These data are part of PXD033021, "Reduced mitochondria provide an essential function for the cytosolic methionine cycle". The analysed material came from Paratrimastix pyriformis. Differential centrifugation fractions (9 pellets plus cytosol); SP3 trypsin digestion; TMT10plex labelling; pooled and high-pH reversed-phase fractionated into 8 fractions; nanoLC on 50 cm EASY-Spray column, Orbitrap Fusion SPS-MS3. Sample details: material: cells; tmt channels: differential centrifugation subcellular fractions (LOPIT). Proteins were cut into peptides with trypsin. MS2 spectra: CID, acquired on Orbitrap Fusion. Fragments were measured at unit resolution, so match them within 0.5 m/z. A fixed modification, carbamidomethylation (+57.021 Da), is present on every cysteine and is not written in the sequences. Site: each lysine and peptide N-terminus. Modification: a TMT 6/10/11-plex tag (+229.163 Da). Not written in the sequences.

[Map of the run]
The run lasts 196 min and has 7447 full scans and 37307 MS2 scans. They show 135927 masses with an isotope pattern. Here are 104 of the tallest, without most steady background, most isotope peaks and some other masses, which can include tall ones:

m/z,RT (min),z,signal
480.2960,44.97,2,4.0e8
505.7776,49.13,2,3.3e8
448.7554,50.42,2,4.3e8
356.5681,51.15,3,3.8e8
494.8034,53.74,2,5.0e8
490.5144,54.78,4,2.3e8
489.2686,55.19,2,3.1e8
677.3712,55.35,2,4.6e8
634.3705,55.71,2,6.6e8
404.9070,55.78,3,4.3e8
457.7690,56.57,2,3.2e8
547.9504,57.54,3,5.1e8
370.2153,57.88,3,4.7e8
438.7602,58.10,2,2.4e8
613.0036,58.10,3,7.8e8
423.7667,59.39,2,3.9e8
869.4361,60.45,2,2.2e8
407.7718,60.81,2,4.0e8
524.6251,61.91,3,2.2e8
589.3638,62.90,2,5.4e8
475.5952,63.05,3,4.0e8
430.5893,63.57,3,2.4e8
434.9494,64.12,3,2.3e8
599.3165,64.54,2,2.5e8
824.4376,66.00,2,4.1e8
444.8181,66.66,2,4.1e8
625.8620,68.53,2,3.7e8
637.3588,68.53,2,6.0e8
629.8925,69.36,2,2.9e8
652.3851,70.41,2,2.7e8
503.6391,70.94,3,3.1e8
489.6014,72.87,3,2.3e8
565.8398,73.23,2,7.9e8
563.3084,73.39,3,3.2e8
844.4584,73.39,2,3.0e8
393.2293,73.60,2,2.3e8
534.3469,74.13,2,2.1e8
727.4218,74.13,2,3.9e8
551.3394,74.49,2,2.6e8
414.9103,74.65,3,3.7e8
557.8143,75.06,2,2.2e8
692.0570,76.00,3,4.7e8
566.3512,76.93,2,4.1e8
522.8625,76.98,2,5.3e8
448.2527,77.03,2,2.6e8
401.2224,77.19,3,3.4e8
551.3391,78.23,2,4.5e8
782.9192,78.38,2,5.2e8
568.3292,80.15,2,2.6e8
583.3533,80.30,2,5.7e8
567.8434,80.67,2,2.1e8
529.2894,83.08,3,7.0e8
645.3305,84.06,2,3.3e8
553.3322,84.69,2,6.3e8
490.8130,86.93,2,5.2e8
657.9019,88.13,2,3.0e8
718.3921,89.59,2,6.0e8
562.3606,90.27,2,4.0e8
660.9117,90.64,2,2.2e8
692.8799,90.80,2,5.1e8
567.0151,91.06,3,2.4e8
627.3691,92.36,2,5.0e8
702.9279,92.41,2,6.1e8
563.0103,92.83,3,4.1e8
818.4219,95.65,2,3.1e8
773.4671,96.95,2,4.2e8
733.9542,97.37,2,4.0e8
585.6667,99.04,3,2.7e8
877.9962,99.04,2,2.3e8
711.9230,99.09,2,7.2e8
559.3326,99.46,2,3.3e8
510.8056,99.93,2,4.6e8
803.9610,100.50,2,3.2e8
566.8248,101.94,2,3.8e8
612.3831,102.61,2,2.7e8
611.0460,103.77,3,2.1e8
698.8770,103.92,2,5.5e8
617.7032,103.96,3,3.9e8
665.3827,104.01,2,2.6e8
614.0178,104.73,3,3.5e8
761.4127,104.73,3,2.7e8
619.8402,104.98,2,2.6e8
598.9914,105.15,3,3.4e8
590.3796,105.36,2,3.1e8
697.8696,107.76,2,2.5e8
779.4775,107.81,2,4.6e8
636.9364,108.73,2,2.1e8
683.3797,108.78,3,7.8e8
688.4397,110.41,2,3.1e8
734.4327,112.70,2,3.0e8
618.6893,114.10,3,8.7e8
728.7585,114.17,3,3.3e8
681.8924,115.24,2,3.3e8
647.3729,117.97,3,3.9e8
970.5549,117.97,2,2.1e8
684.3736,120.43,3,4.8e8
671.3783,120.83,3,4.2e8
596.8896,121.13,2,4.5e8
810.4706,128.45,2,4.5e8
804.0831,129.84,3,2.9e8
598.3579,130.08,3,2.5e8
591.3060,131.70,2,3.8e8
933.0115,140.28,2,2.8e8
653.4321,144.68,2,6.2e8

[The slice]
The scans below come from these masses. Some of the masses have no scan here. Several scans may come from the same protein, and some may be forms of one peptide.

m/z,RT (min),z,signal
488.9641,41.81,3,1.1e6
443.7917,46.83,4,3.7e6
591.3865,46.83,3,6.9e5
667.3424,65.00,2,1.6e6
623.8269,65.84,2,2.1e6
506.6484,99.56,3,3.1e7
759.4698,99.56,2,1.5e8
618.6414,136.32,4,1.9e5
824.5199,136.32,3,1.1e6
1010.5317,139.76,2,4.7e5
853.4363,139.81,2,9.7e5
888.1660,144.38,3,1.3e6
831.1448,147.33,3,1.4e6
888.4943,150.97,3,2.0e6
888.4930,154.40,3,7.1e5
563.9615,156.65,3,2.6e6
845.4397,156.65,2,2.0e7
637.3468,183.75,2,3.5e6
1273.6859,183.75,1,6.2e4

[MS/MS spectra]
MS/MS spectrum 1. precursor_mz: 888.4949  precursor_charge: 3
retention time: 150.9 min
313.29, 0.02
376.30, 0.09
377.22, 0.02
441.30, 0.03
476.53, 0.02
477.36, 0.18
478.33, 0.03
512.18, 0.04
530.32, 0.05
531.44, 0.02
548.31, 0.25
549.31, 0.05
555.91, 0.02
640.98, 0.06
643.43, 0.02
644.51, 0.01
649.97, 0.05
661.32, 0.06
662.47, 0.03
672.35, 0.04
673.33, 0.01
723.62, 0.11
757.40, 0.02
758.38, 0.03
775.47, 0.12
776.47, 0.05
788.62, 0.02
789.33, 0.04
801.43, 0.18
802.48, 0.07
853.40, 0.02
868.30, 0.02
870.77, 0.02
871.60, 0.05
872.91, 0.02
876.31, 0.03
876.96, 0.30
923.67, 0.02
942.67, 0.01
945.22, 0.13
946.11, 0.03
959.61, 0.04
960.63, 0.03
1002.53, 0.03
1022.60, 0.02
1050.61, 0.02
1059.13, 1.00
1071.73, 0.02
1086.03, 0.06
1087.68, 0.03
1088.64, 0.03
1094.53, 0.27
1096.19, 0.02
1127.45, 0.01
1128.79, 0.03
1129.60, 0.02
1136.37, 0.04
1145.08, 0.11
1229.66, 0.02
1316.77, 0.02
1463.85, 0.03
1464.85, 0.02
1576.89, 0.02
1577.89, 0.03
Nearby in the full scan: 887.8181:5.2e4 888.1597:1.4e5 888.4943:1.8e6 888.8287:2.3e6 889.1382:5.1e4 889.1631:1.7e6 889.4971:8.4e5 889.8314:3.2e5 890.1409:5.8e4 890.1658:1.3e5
Putative IDs:
1. GNTGLEPTQ(+0.98)TSFLQALNIATK	favoured
2. GN(+0.98)TGLEPTQTSFLQALNIATK	outside chance
The site of the modification is ambiguous.
Identified fragments (top candidate): 1094.53 -> b19++, 548.31 -> y3+, 801.43 -> b6+, 477.36 -> y2+, 945.22 -> b16++, 775.47 -> y5+, 723.62 -> b12-H2O++, 1145.08 -> b20++, 376.30 -> y1+, 802.48 -> b6+ M+1, 661.32 -> y4+, 776.47 -> y5+ M+1, 871.60 -> y6-NH3+, 649.97 -> b11-H2O++, 549.31 -> y3+ M+1, 530.32 -> y3-H2O+, 959.61 -> y7+, 672.35 -> b5+, 478.33 -> y2+ M+1, 758.38 -> y5-NH3+, 1087.68 -> y8+, 662.47 -> y4+ M+1, 960.63 -> y7+ M+1, 1463.85 -> b12+, 1088.64 -> y8+ M+1, 757.40 -> y5-H2O+, 1464.85 -> b12+ M+1, 1229.66 -> b10+, 1576.89 -> b13+, 377.22 -> y1+ M+1, 531.44 -> y3-H2O+ M+1, 673.33 -> b5+ M+1

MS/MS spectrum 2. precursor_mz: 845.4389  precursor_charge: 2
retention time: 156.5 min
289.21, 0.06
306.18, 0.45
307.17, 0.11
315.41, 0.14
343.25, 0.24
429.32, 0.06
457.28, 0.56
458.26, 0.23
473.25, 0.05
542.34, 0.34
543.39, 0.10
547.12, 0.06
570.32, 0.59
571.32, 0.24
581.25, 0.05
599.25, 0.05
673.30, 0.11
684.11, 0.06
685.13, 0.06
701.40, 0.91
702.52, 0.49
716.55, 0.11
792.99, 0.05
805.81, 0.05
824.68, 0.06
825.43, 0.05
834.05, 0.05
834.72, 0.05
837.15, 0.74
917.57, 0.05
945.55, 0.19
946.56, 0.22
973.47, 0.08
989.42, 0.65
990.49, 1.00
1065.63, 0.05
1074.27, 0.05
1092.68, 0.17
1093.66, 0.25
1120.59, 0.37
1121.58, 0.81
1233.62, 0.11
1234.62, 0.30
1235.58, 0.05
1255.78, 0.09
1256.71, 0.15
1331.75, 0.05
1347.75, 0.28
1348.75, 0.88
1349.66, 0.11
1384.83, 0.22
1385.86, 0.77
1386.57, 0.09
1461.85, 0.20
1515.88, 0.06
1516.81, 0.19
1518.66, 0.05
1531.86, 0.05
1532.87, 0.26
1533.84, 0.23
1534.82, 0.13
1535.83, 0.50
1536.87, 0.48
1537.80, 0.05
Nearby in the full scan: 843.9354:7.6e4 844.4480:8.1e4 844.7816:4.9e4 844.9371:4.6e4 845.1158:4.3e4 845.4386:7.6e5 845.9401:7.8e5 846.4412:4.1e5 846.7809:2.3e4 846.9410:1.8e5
Putative IDs:
1. LNIMPFFYEMR	secure
Identified fragments: 701.40 -> b4+, 989.42 -> y7+, 570.32 -> b3+, 457.28 -> b2+, 702.52 -> b4+ M+1, 306.18 -> y2+, 1120.59 -> y8+, 542.34 -> a3+, 1347.75 -> y10+, 343.25 -> b1+, 571.32 -> b3+ M+1, 458.26 -> b2+ M+1, 1384.83 -> b9+, 945.55 -> b6+, 1092.68 -> b7+, 1233.62 -> y9+, 1255.78 -> b8+, 429.32 -> a2+, 289.21 -> y2-NH3+, 1515.88 -> b10+, 581.25 -> y4-NH3+, 917.57 -> a6+

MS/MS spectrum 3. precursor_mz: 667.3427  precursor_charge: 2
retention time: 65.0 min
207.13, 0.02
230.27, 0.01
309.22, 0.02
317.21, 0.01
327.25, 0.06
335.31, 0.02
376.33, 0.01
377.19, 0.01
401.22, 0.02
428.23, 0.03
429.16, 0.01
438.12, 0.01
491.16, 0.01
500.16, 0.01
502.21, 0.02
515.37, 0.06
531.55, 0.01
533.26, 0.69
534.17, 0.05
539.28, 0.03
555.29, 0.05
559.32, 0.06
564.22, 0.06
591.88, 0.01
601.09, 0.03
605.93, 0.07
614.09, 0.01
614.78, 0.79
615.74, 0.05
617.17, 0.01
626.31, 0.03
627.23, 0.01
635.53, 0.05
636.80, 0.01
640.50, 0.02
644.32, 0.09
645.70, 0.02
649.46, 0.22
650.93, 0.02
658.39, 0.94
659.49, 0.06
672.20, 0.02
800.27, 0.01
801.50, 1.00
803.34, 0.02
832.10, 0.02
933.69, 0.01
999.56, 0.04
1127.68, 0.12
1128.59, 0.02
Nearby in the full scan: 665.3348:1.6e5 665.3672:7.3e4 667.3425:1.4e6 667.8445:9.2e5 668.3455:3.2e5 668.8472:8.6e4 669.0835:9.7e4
Putative IDs:
1. GNTGLEPTQTS	secure
Identified fragments: 801.50 -> b6+, 658.39 -> precursor-H2O++, 533.26 -> y5+, 1127.68 -> b9+, 644.32 -> y6-H2O+, 559.32 -> b4+, 515.37 -> y5-H2O+, 534.17 -> y5+ M+1, 999.56 -> b8+, 207.13 -> y2+, 401.22 -> b2+, 1128.59 -> b9+ M+1

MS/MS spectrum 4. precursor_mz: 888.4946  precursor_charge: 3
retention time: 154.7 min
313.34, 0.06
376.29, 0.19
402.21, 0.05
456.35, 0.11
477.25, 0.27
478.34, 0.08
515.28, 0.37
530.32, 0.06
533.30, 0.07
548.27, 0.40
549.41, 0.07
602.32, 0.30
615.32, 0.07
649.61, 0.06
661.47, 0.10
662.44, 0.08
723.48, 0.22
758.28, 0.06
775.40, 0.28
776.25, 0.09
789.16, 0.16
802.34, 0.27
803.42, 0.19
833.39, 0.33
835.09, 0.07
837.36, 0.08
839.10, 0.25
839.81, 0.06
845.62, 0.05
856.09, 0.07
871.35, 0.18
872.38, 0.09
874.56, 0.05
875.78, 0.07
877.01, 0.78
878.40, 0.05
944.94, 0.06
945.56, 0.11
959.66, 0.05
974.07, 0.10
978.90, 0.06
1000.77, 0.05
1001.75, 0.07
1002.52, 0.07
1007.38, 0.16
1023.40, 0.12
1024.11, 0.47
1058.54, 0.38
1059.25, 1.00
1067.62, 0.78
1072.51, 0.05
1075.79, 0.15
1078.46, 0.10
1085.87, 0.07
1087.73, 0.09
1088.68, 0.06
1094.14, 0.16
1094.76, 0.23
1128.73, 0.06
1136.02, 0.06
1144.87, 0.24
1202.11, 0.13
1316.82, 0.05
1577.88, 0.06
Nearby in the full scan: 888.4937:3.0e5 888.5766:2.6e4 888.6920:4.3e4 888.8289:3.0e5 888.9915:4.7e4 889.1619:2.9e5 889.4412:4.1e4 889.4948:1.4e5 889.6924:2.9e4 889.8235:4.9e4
Putative IDs:
1. GN(+0.98)TGLEPTQTSFLQALNIATK	probable
Identified fragments: 548.27 -> y3+, 1058.54 -> b18++, 775.40 -> y5+, 477.25 -> y2+, 802.34 -> b6+, 1144.87 -> b20++, 723.48 -> b12-H2O++, 376.29 -> y1+, 871.35 -> a7+ or y6-NH3+, 1094.14 -> b19++, 789.16 -> b13++, 661.47 -> y4+, 776.25 -> y5+ M+1, 1087.73 -> y8+, 478.34 -> y2+ M+1, 549.41 -> y3+ M+1, 615.32 -> b10++, 944.94 -> b16++, 530.32 -> y3-H2O+, 1088.68 -> y8+ M+1, 959.66 -> y7+, 402.21 -> b2+

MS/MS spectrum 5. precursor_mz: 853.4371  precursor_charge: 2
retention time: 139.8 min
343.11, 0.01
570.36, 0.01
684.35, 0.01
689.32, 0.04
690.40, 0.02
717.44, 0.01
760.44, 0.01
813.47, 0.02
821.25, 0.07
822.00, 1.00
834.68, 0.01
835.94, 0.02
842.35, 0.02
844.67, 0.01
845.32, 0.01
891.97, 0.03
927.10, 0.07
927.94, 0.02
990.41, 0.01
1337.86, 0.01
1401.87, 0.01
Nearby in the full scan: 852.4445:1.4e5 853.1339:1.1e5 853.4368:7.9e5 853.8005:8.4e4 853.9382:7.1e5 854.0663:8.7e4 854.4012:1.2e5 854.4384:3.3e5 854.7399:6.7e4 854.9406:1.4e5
Putative IDs:
1. LNIM(+15.99)PFFYEMR	probable
Identified fragments: 689.32 -> a4+, 570.36 -> b3+

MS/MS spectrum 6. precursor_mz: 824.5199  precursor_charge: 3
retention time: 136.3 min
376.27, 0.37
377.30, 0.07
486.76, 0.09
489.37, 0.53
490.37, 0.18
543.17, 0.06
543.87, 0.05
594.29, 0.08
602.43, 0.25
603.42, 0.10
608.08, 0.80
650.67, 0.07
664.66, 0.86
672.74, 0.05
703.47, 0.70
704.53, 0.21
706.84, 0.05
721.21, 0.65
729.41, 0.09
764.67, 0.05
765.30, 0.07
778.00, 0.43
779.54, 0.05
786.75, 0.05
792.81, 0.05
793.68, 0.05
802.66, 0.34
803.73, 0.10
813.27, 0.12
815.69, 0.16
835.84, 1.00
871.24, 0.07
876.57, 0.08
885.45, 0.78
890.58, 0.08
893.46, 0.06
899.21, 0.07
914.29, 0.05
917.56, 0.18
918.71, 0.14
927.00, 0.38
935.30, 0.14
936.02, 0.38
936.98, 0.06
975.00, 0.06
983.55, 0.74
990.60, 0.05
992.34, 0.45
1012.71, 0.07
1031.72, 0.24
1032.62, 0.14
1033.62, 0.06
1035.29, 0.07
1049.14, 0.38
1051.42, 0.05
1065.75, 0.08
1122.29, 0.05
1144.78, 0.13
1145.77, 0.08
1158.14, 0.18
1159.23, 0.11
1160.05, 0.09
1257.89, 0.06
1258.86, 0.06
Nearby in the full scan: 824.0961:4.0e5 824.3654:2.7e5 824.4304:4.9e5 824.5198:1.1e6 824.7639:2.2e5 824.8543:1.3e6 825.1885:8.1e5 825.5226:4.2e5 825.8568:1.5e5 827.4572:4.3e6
Putative IDs:
1. INKGTIEILNDVTLIK	secure
Identified fragments: 835.84 -> b11++, 664.66 -> b8++, 608.08 -> b7++, 885.45 -> b12++, 703.47 -> y4+, 721.21 -> b9++, 489.37 -> y2+, 992.34 -> b14++, 778.00 -> b10++, 1049.14 -> b15++, 936.02 -> b13++, 376.27 -> y1+, 802.66 -> y5+, 602.43 -> y3+, 1031.72 -> y7+, 704.53 -> y4+ M+1, 917.56 -> y6+, 490.37 -> y2+ M+1, 1032.62 -> y7+ M+1, 918.71 -> y6+ M+1, 1144.78 -> y8+, 603.42 -> y3+ M+1, 803.73 -> y5+ M+1, 486.76 -> b5++, 1145.77 -> y8+ M+1, 377.30 -> y1+ M+1, 1257.89 -> y9+

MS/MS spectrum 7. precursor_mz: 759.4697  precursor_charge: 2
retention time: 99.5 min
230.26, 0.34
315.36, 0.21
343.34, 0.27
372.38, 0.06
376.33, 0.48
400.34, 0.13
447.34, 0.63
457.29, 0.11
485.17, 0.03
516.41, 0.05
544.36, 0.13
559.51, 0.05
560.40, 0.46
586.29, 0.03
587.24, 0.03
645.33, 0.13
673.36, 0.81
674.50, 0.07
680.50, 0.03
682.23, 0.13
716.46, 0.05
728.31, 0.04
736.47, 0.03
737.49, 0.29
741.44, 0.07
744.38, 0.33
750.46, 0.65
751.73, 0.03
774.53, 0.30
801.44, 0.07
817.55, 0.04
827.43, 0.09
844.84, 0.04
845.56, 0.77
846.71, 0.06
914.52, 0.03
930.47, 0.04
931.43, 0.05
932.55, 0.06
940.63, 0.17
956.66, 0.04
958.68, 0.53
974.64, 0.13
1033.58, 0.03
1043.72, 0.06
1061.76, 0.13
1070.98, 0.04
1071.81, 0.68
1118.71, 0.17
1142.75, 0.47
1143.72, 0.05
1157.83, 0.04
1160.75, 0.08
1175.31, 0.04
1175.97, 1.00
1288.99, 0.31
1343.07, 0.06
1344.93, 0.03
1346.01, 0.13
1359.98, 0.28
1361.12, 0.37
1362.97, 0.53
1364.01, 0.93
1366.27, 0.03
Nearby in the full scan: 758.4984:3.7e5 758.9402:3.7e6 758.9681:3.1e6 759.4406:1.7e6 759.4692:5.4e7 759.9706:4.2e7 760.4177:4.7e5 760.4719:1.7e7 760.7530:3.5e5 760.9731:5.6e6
Putative IDs:
1. IGGSEATLLAK	secure
Identified fragments: 673.36 -> b5+, 845.56 -> y6+, 750.46 -> precursor-H2O++, 447.34 -> y2+, 958.68 -> b8+, 376.33 -> y1+, 1142.75 -> b10+, 560.40 -> y3+, 744.38 -> b6+, 774.53 -> y5+, 343.34 -> b1+, 315.36 -> a1+, 1118.71 -> y9+, 940.63 -> b8-H2O+, 974.64 -> y7+, 400.34 -> b2+, 645.33 -> a5+, 544.36 -> b4+, 1061.76 -> y8+, 457.29 -> b3+, 827.43 -> b7-H2O+, 674.50 -> b5+ M+1, 846.71 -> y6+ M+1, 372.38 -> a2+, 516.41 -> a4+, 1143.72 -> b10+ M+1, 716.46 -> a6+, 817.55 -> a7+, 1157.83 -> y10-H2O+, 956.66 -> y7-H2O+

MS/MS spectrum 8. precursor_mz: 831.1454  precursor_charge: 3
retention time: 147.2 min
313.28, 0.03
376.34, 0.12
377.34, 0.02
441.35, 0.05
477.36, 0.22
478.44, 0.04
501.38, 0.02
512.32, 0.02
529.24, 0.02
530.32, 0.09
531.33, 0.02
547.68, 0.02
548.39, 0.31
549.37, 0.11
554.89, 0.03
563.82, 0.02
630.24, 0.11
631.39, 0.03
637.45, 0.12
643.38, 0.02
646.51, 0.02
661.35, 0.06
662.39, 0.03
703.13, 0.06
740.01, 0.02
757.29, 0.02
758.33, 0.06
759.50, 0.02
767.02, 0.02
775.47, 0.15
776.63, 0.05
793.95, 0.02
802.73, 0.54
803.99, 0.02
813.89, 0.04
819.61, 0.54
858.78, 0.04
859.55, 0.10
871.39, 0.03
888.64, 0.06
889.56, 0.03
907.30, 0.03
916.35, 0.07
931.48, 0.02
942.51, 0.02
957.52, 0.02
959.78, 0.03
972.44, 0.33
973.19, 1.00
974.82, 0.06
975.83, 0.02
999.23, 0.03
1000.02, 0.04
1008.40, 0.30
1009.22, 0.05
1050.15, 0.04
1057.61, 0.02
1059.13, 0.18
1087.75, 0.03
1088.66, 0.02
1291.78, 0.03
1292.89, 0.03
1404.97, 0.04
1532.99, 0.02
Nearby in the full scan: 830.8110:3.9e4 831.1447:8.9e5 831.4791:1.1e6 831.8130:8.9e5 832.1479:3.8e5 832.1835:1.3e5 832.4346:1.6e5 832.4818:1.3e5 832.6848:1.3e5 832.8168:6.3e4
Against scan 4, the neutral mass is about 172.05 Da lighter. Shared peaks include that scan's y1+, y2+, y3+, y4+, y5+, y7+ and y8+. Moved by the same mass, divided by the ion's charge: scan 4's b6+ to 630.24 (b4+ here), b13++ to 703.13 (b11++ here), b18++ to 972.44 (b16++ here), b19++ to 1008.40 (b17++ here).
Putative IDs:
1. TGLEPTQTSFLQALNIATK	secure
Identified fragments: 802.73 -> b13++, 972.44 -> b16++, 548.39 -> y3+, 1008.40 -> b17++, 477.36 -> y2+, 775.47 -> y5+, 376.34 -> y1+, 637.45 -> b10-H2O++, 630.24 -> b4+, 549.37 -> y3+ M+1, 530.32 -> y3-H2O+, 703.13 -> b11++, 661.35 -> y4+, 888.64 -> y6+, 776.63 -> y5+ M+1, 478.44 -> y2+ M+1, 631.39 -> b4+ M+1, 959.78 -> y7+, 662.39 -> y4+ M+1, 889.56 -> y6+ M+1, 999.23 -> b17-H2O++, 1087.75 -> y8+, 1291.78 -> b10+, 646.51 -> b10++, 1057.61 -> b8+, 501.38 -> b3+, 942.51 -> y7-NH3+, 931.48 -> y15++, 767.02 -> b12++, 563.82 -> b9-H2O++, 1088.66 -> y8+ M+1, 377.34 -> y1+ M+1, 531.33 -> y3-H2O+ M+1

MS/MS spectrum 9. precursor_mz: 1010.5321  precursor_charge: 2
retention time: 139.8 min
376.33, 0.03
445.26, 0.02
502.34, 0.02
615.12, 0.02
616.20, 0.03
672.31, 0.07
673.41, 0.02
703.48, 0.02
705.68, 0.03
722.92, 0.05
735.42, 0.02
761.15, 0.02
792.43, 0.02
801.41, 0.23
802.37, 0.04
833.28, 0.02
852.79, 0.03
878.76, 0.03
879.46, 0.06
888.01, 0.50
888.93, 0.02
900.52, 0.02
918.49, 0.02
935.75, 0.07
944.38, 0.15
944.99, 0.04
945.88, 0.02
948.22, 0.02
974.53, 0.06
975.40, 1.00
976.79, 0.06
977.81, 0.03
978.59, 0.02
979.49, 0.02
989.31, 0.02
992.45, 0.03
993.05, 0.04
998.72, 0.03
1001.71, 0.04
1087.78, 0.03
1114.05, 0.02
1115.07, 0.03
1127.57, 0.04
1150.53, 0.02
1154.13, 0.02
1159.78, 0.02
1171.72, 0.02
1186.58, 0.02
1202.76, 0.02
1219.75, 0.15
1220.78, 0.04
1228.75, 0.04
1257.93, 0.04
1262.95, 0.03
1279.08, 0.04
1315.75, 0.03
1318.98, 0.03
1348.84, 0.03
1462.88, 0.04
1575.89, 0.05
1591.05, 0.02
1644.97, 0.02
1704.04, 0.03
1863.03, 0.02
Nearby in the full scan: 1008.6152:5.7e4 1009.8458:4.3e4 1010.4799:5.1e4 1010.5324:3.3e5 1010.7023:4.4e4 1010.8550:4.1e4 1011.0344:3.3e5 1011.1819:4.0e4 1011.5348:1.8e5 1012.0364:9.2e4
Compared with scan 3, the neutral mass is about 686.38 Da heavier. The peaks in common include that scan's b6+ and b9+. Shifted by that mass: that scan's y5+ to 1219.75 (y11+ here).
Putative IDs:
1. GNTGLEPTQTSFLQALN	secure
Identified fragments: 801.41 -> b6+, 1219.75 -> y11+, 672.31 -> b5+, 1575.89 -> b13+, 802.37 -> b6+ M+1, 1220.78 -> y11+ M+1, 1001.71 -> precursor-H2O++, 1462.88 -> b12+, 1127.57 -> b9+, 1228.75 -> b10+, 1704.04 -> b14+, 1348.84 -> y12+, 1315.75 -> b11+, 705.68 -> y6+, 445.26 -> y4+, 1202.76 -> y11-NH3+, 792.43 -> y7+, 502.34 -> b3+, 673.41 -> b5+ M+1

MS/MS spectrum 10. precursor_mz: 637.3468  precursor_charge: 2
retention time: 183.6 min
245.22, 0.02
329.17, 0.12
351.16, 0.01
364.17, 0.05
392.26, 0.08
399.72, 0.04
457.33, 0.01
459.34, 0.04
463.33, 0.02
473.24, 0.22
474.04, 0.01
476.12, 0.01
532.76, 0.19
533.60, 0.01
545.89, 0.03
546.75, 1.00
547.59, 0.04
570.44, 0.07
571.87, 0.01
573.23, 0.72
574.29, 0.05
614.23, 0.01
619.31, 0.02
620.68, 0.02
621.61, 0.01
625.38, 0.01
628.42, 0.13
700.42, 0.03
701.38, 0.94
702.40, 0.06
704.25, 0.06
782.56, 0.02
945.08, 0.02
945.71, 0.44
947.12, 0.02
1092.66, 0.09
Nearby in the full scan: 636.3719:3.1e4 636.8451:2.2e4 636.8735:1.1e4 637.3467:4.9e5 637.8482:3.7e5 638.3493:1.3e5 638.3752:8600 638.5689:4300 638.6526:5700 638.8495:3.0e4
Compared with scan 2, this peptide measures about 416.18 Da lighter. Shared peaks include that scan's b3+, b4+, b6+ and b7+. Moved by the same mass: that scan's y7+ to 573.23 (y4+ here), y8+ to 704.25 (y5+ here).
Putative IDs:
1. LNIMPFFY	secure
Identified fragments: 701.38 -> b4+, 573.23 -> y4+, 945.71 -> b6+, 628.42 -> precursor-H2O++, 329.17 -> y2+, 1092.66 -> b7+, 570.44 -> b3+, 704.25 -> y5+, 702.40 -> b4+ M+1, 574.29 -> y4+ M+1

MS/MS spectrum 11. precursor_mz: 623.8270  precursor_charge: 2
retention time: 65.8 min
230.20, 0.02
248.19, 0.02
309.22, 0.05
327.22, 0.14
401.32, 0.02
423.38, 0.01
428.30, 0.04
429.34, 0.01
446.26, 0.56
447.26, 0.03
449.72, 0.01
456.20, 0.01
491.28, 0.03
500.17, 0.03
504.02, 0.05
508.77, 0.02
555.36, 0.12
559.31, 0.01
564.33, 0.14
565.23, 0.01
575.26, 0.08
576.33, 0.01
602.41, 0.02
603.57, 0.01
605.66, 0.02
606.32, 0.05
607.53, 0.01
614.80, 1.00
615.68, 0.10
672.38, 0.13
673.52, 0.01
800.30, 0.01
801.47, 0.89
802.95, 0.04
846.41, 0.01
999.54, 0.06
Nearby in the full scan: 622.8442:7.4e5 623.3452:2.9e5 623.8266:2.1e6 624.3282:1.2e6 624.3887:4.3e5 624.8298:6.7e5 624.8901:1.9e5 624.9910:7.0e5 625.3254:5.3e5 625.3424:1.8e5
Compared with scan 3, the neutral mass is about 87.03 Da lighter. The peaks in common include scan 3's b2+, b4+, b6+ and b8+. Shifted by that mass: scan 3's y5+ to 446.26 (y4+ here).
Putative IDs:
1. GNTGLEPTQT	secure
Identified fragments: 614.80 -> precursor-H2O++, 801.47 -> b6+, 446.26 -> y4+, 672.38 -> b5+, 575.26 -> y5+, 999.54 -> b8+, 428.30 -> y4-H2O+, 447.26 -> y4+ M+1, 248.19 -> y2+, 230.20 -> y2-H2O+, 401.32 -> b2+, 429.34 -> y4-H2O+ M+1, 673.52 -> b5+ M+1, 576.33 -> y5+ M+1, 559.31 -> b4+

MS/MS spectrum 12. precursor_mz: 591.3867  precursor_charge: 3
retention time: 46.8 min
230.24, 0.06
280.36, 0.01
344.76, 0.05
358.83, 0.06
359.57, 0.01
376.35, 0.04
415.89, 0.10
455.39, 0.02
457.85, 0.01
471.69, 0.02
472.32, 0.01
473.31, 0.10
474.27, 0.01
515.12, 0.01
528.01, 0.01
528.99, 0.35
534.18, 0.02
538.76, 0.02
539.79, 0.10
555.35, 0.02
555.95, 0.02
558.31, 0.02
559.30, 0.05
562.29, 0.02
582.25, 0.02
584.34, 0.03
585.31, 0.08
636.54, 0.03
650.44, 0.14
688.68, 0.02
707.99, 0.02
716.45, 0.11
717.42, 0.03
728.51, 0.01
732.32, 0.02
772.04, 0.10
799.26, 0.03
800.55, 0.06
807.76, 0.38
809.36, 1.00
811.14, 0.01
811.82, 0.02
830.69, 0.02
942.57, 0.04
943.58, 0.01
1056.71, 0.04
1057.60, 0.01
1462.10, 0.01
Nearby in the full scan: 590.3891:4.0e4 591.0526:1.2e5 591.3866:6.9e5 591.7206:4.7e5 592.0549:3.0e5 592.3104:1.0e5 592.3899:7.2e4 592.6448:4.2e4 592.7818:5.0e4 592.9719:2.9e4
Putative IDs:
1. KEPEKPK	secure
Identified fragments: 528.99 -> y5++, 650.44 -> b5++, 716.45 -> b2+, 473.31 -> y2+, 415.89 -> y3++, 358.83 -> b2++, 1056.71 -> y5+, 942.57 -> b4+, 376.35 -> y1+, 584.34 -> y6-H2O++, 717.42 -> b2+ M+1, 474.27 -> y2+ M+1, 943.58 -> b4+ M+1, 1057.60 -> y5+ M+1

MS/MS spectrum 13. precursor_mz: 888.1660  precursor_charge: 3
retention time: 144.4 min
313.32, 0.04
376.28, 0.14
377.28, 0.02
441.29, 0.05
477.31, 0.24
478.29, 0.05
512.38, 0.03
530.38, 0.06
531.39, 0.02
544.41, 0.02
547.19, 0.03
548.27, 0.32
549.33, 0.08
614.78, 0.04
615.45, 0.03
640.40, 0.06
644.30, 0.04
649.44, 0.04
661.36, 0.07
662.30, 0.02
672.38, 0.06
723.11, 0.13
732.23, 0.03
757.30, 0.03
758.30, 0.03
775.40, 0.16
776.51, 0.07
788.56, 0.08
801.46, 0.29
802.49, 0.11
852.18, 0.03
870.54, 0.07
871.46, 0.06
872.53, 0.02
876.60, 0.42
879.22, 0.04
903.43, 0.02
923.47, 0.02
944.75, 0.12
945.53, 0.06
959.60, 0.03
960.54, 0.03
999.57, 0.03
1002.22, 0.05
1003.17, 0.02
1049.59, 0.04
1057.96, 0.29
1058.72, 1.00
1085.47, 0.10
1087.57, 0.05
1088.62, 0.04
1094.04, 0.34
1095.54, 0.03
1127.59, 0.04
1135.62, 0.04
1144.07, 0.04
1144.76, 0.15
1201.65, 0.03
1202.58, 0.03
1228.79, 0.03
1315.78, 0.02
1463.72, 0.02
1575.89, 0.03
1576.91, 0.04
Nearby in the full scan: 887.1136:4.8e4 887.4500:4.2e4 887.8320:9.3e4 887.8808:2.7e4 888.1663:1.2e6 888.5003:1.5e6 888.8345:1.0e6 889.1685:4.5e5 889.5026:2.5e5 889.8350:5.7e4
Compared with scan 4, this peptide measures about 0.99 Da lighter. The peaks in common include scan 4's b19++, y1+, y2+, y3+, y4+, y5+, y7+ and y8+.
Putative IDs:
1. GNTGLEPTQTSFLQALNIATK	secure
Identified fragments: 1094.04 -> b19++, 548.27 -> y3+, 1057.96 -> b18++, 801.46 -> b6+, 477.31 -> y2+, 775.40 -> y5+, 376.28 -> y1+, 723.11 -> b12-H2O++, 944.75 -> b16++, 802.49 -> b6+ M+1, 549.33 -> y3+ M+1, 788.56 -> b13++, 776.51 -> y5+ M+1, 661.36 -> y4+, 672.38 -> b5+, 530.38 -> y3-H2O+, 1087.57 -> y8+, 478.29 -> y2+ M+1, 1127.59 -> b9+, 614.78 -> b10++, 1088.62 -> y8+ M+1, 1144.07 -> b20++, 999.57 -> b8+, 959.60 -> y7+, 1575.89 -> b13+, 544.41 -> y8++, 662.30 -> y4+ M+1, 377.28 -> y1+ M+1

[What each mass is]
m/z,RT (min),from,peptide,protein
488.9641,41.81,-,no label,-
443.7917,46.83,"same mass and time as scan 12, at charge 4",KEPEKPK,60S acidic ribosomal protein P0 (A0ABQ8UW67)
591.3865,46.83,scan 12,KEPEKPK,60S acidic ribosomal protein P0 (A0ABQ8UW67)
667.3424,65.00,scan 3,GNTGLEPTQTS,60S acidic ribosomal protein P0 (A0ABQ8UW67)
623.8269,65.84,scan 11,GNTGLEPTQT,60S acidic ribosomal protein P0 (A0ABQ8UW67)
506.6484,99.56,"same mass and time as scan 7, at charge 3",IGGSEATLLAK,60S acidic ribosomal protein P0 (A0ABQ8UW67)
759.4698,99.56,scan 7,IGGSEATLLAK,60S acidic ribosomal protein P0 (A0ABQ8UW67)
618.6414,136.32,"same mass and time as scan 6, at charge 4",INKGTIEILNDVTLIK,60S acidic ribosomal protein P0 (A0ABQ8UW67)
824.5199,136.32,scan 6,INKGTIEILNDVTLIK,60S acidic ribosomal protein P0 (A0ABQ8UW67)
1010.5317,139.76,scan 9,GNTGLEPTQTSFLQALN,60S acidic ribosomal protein P0 (A0ABQ8UW67)
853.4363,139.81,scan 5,LNIM(+15.99)PFFYEMR,60S acidic ribosomal protein P0 (A0ABQ8UW67)
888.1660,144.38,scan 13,GNTGLEPTQTSFLQALNIATK,60S acidic ribosomal protein P0 (A0ABQ8UW67)
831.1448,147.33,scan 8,TGLEPTQTSFLQALNIATK,60S acidic ribosomal protein P0 (A0ABQ8UW67)
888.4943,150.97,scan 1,GNTGLEPTQ(+0.98)TSFLQALNIATK (site uncertain),60S acidic ribosomal protein P0 (A0ABQ8UW67)
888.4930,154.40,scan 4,GN(+0.98)TGLEPTQTSFLQALNIATK,60S acidic ribosomal protein P0 (A0ABQ8UW67)
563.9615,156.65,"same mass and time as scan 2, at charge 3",LNIMPFFYEMR,60S acidic ribosomal protein P0 (A0ABQ8UW67)
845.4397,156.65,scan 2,LNIMPFFYEMR,60S acidic ribosomal protein P0 (A0ABQ8UW67)
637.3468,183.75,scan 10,LNIMPFFY,60S acidic ribosomal protein P0 (A0ABQ8UW67)
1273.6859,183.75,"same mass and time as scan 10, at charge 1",LNIMPFFY,60S acidic ribosomal protein P0 (A0ABQ8UW67)

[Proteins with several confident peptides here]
- Scans 1, 2, 3, 4, 5, 6, 7, 8, 9, 10, 11, 12 and 13: 10 peptides of 60S acidic ribosomal protein P0 (PAPYR_723, A0ABQ8UW67). These scans cover residues 129-165, 170-191 and 290-296 of its 313 residues.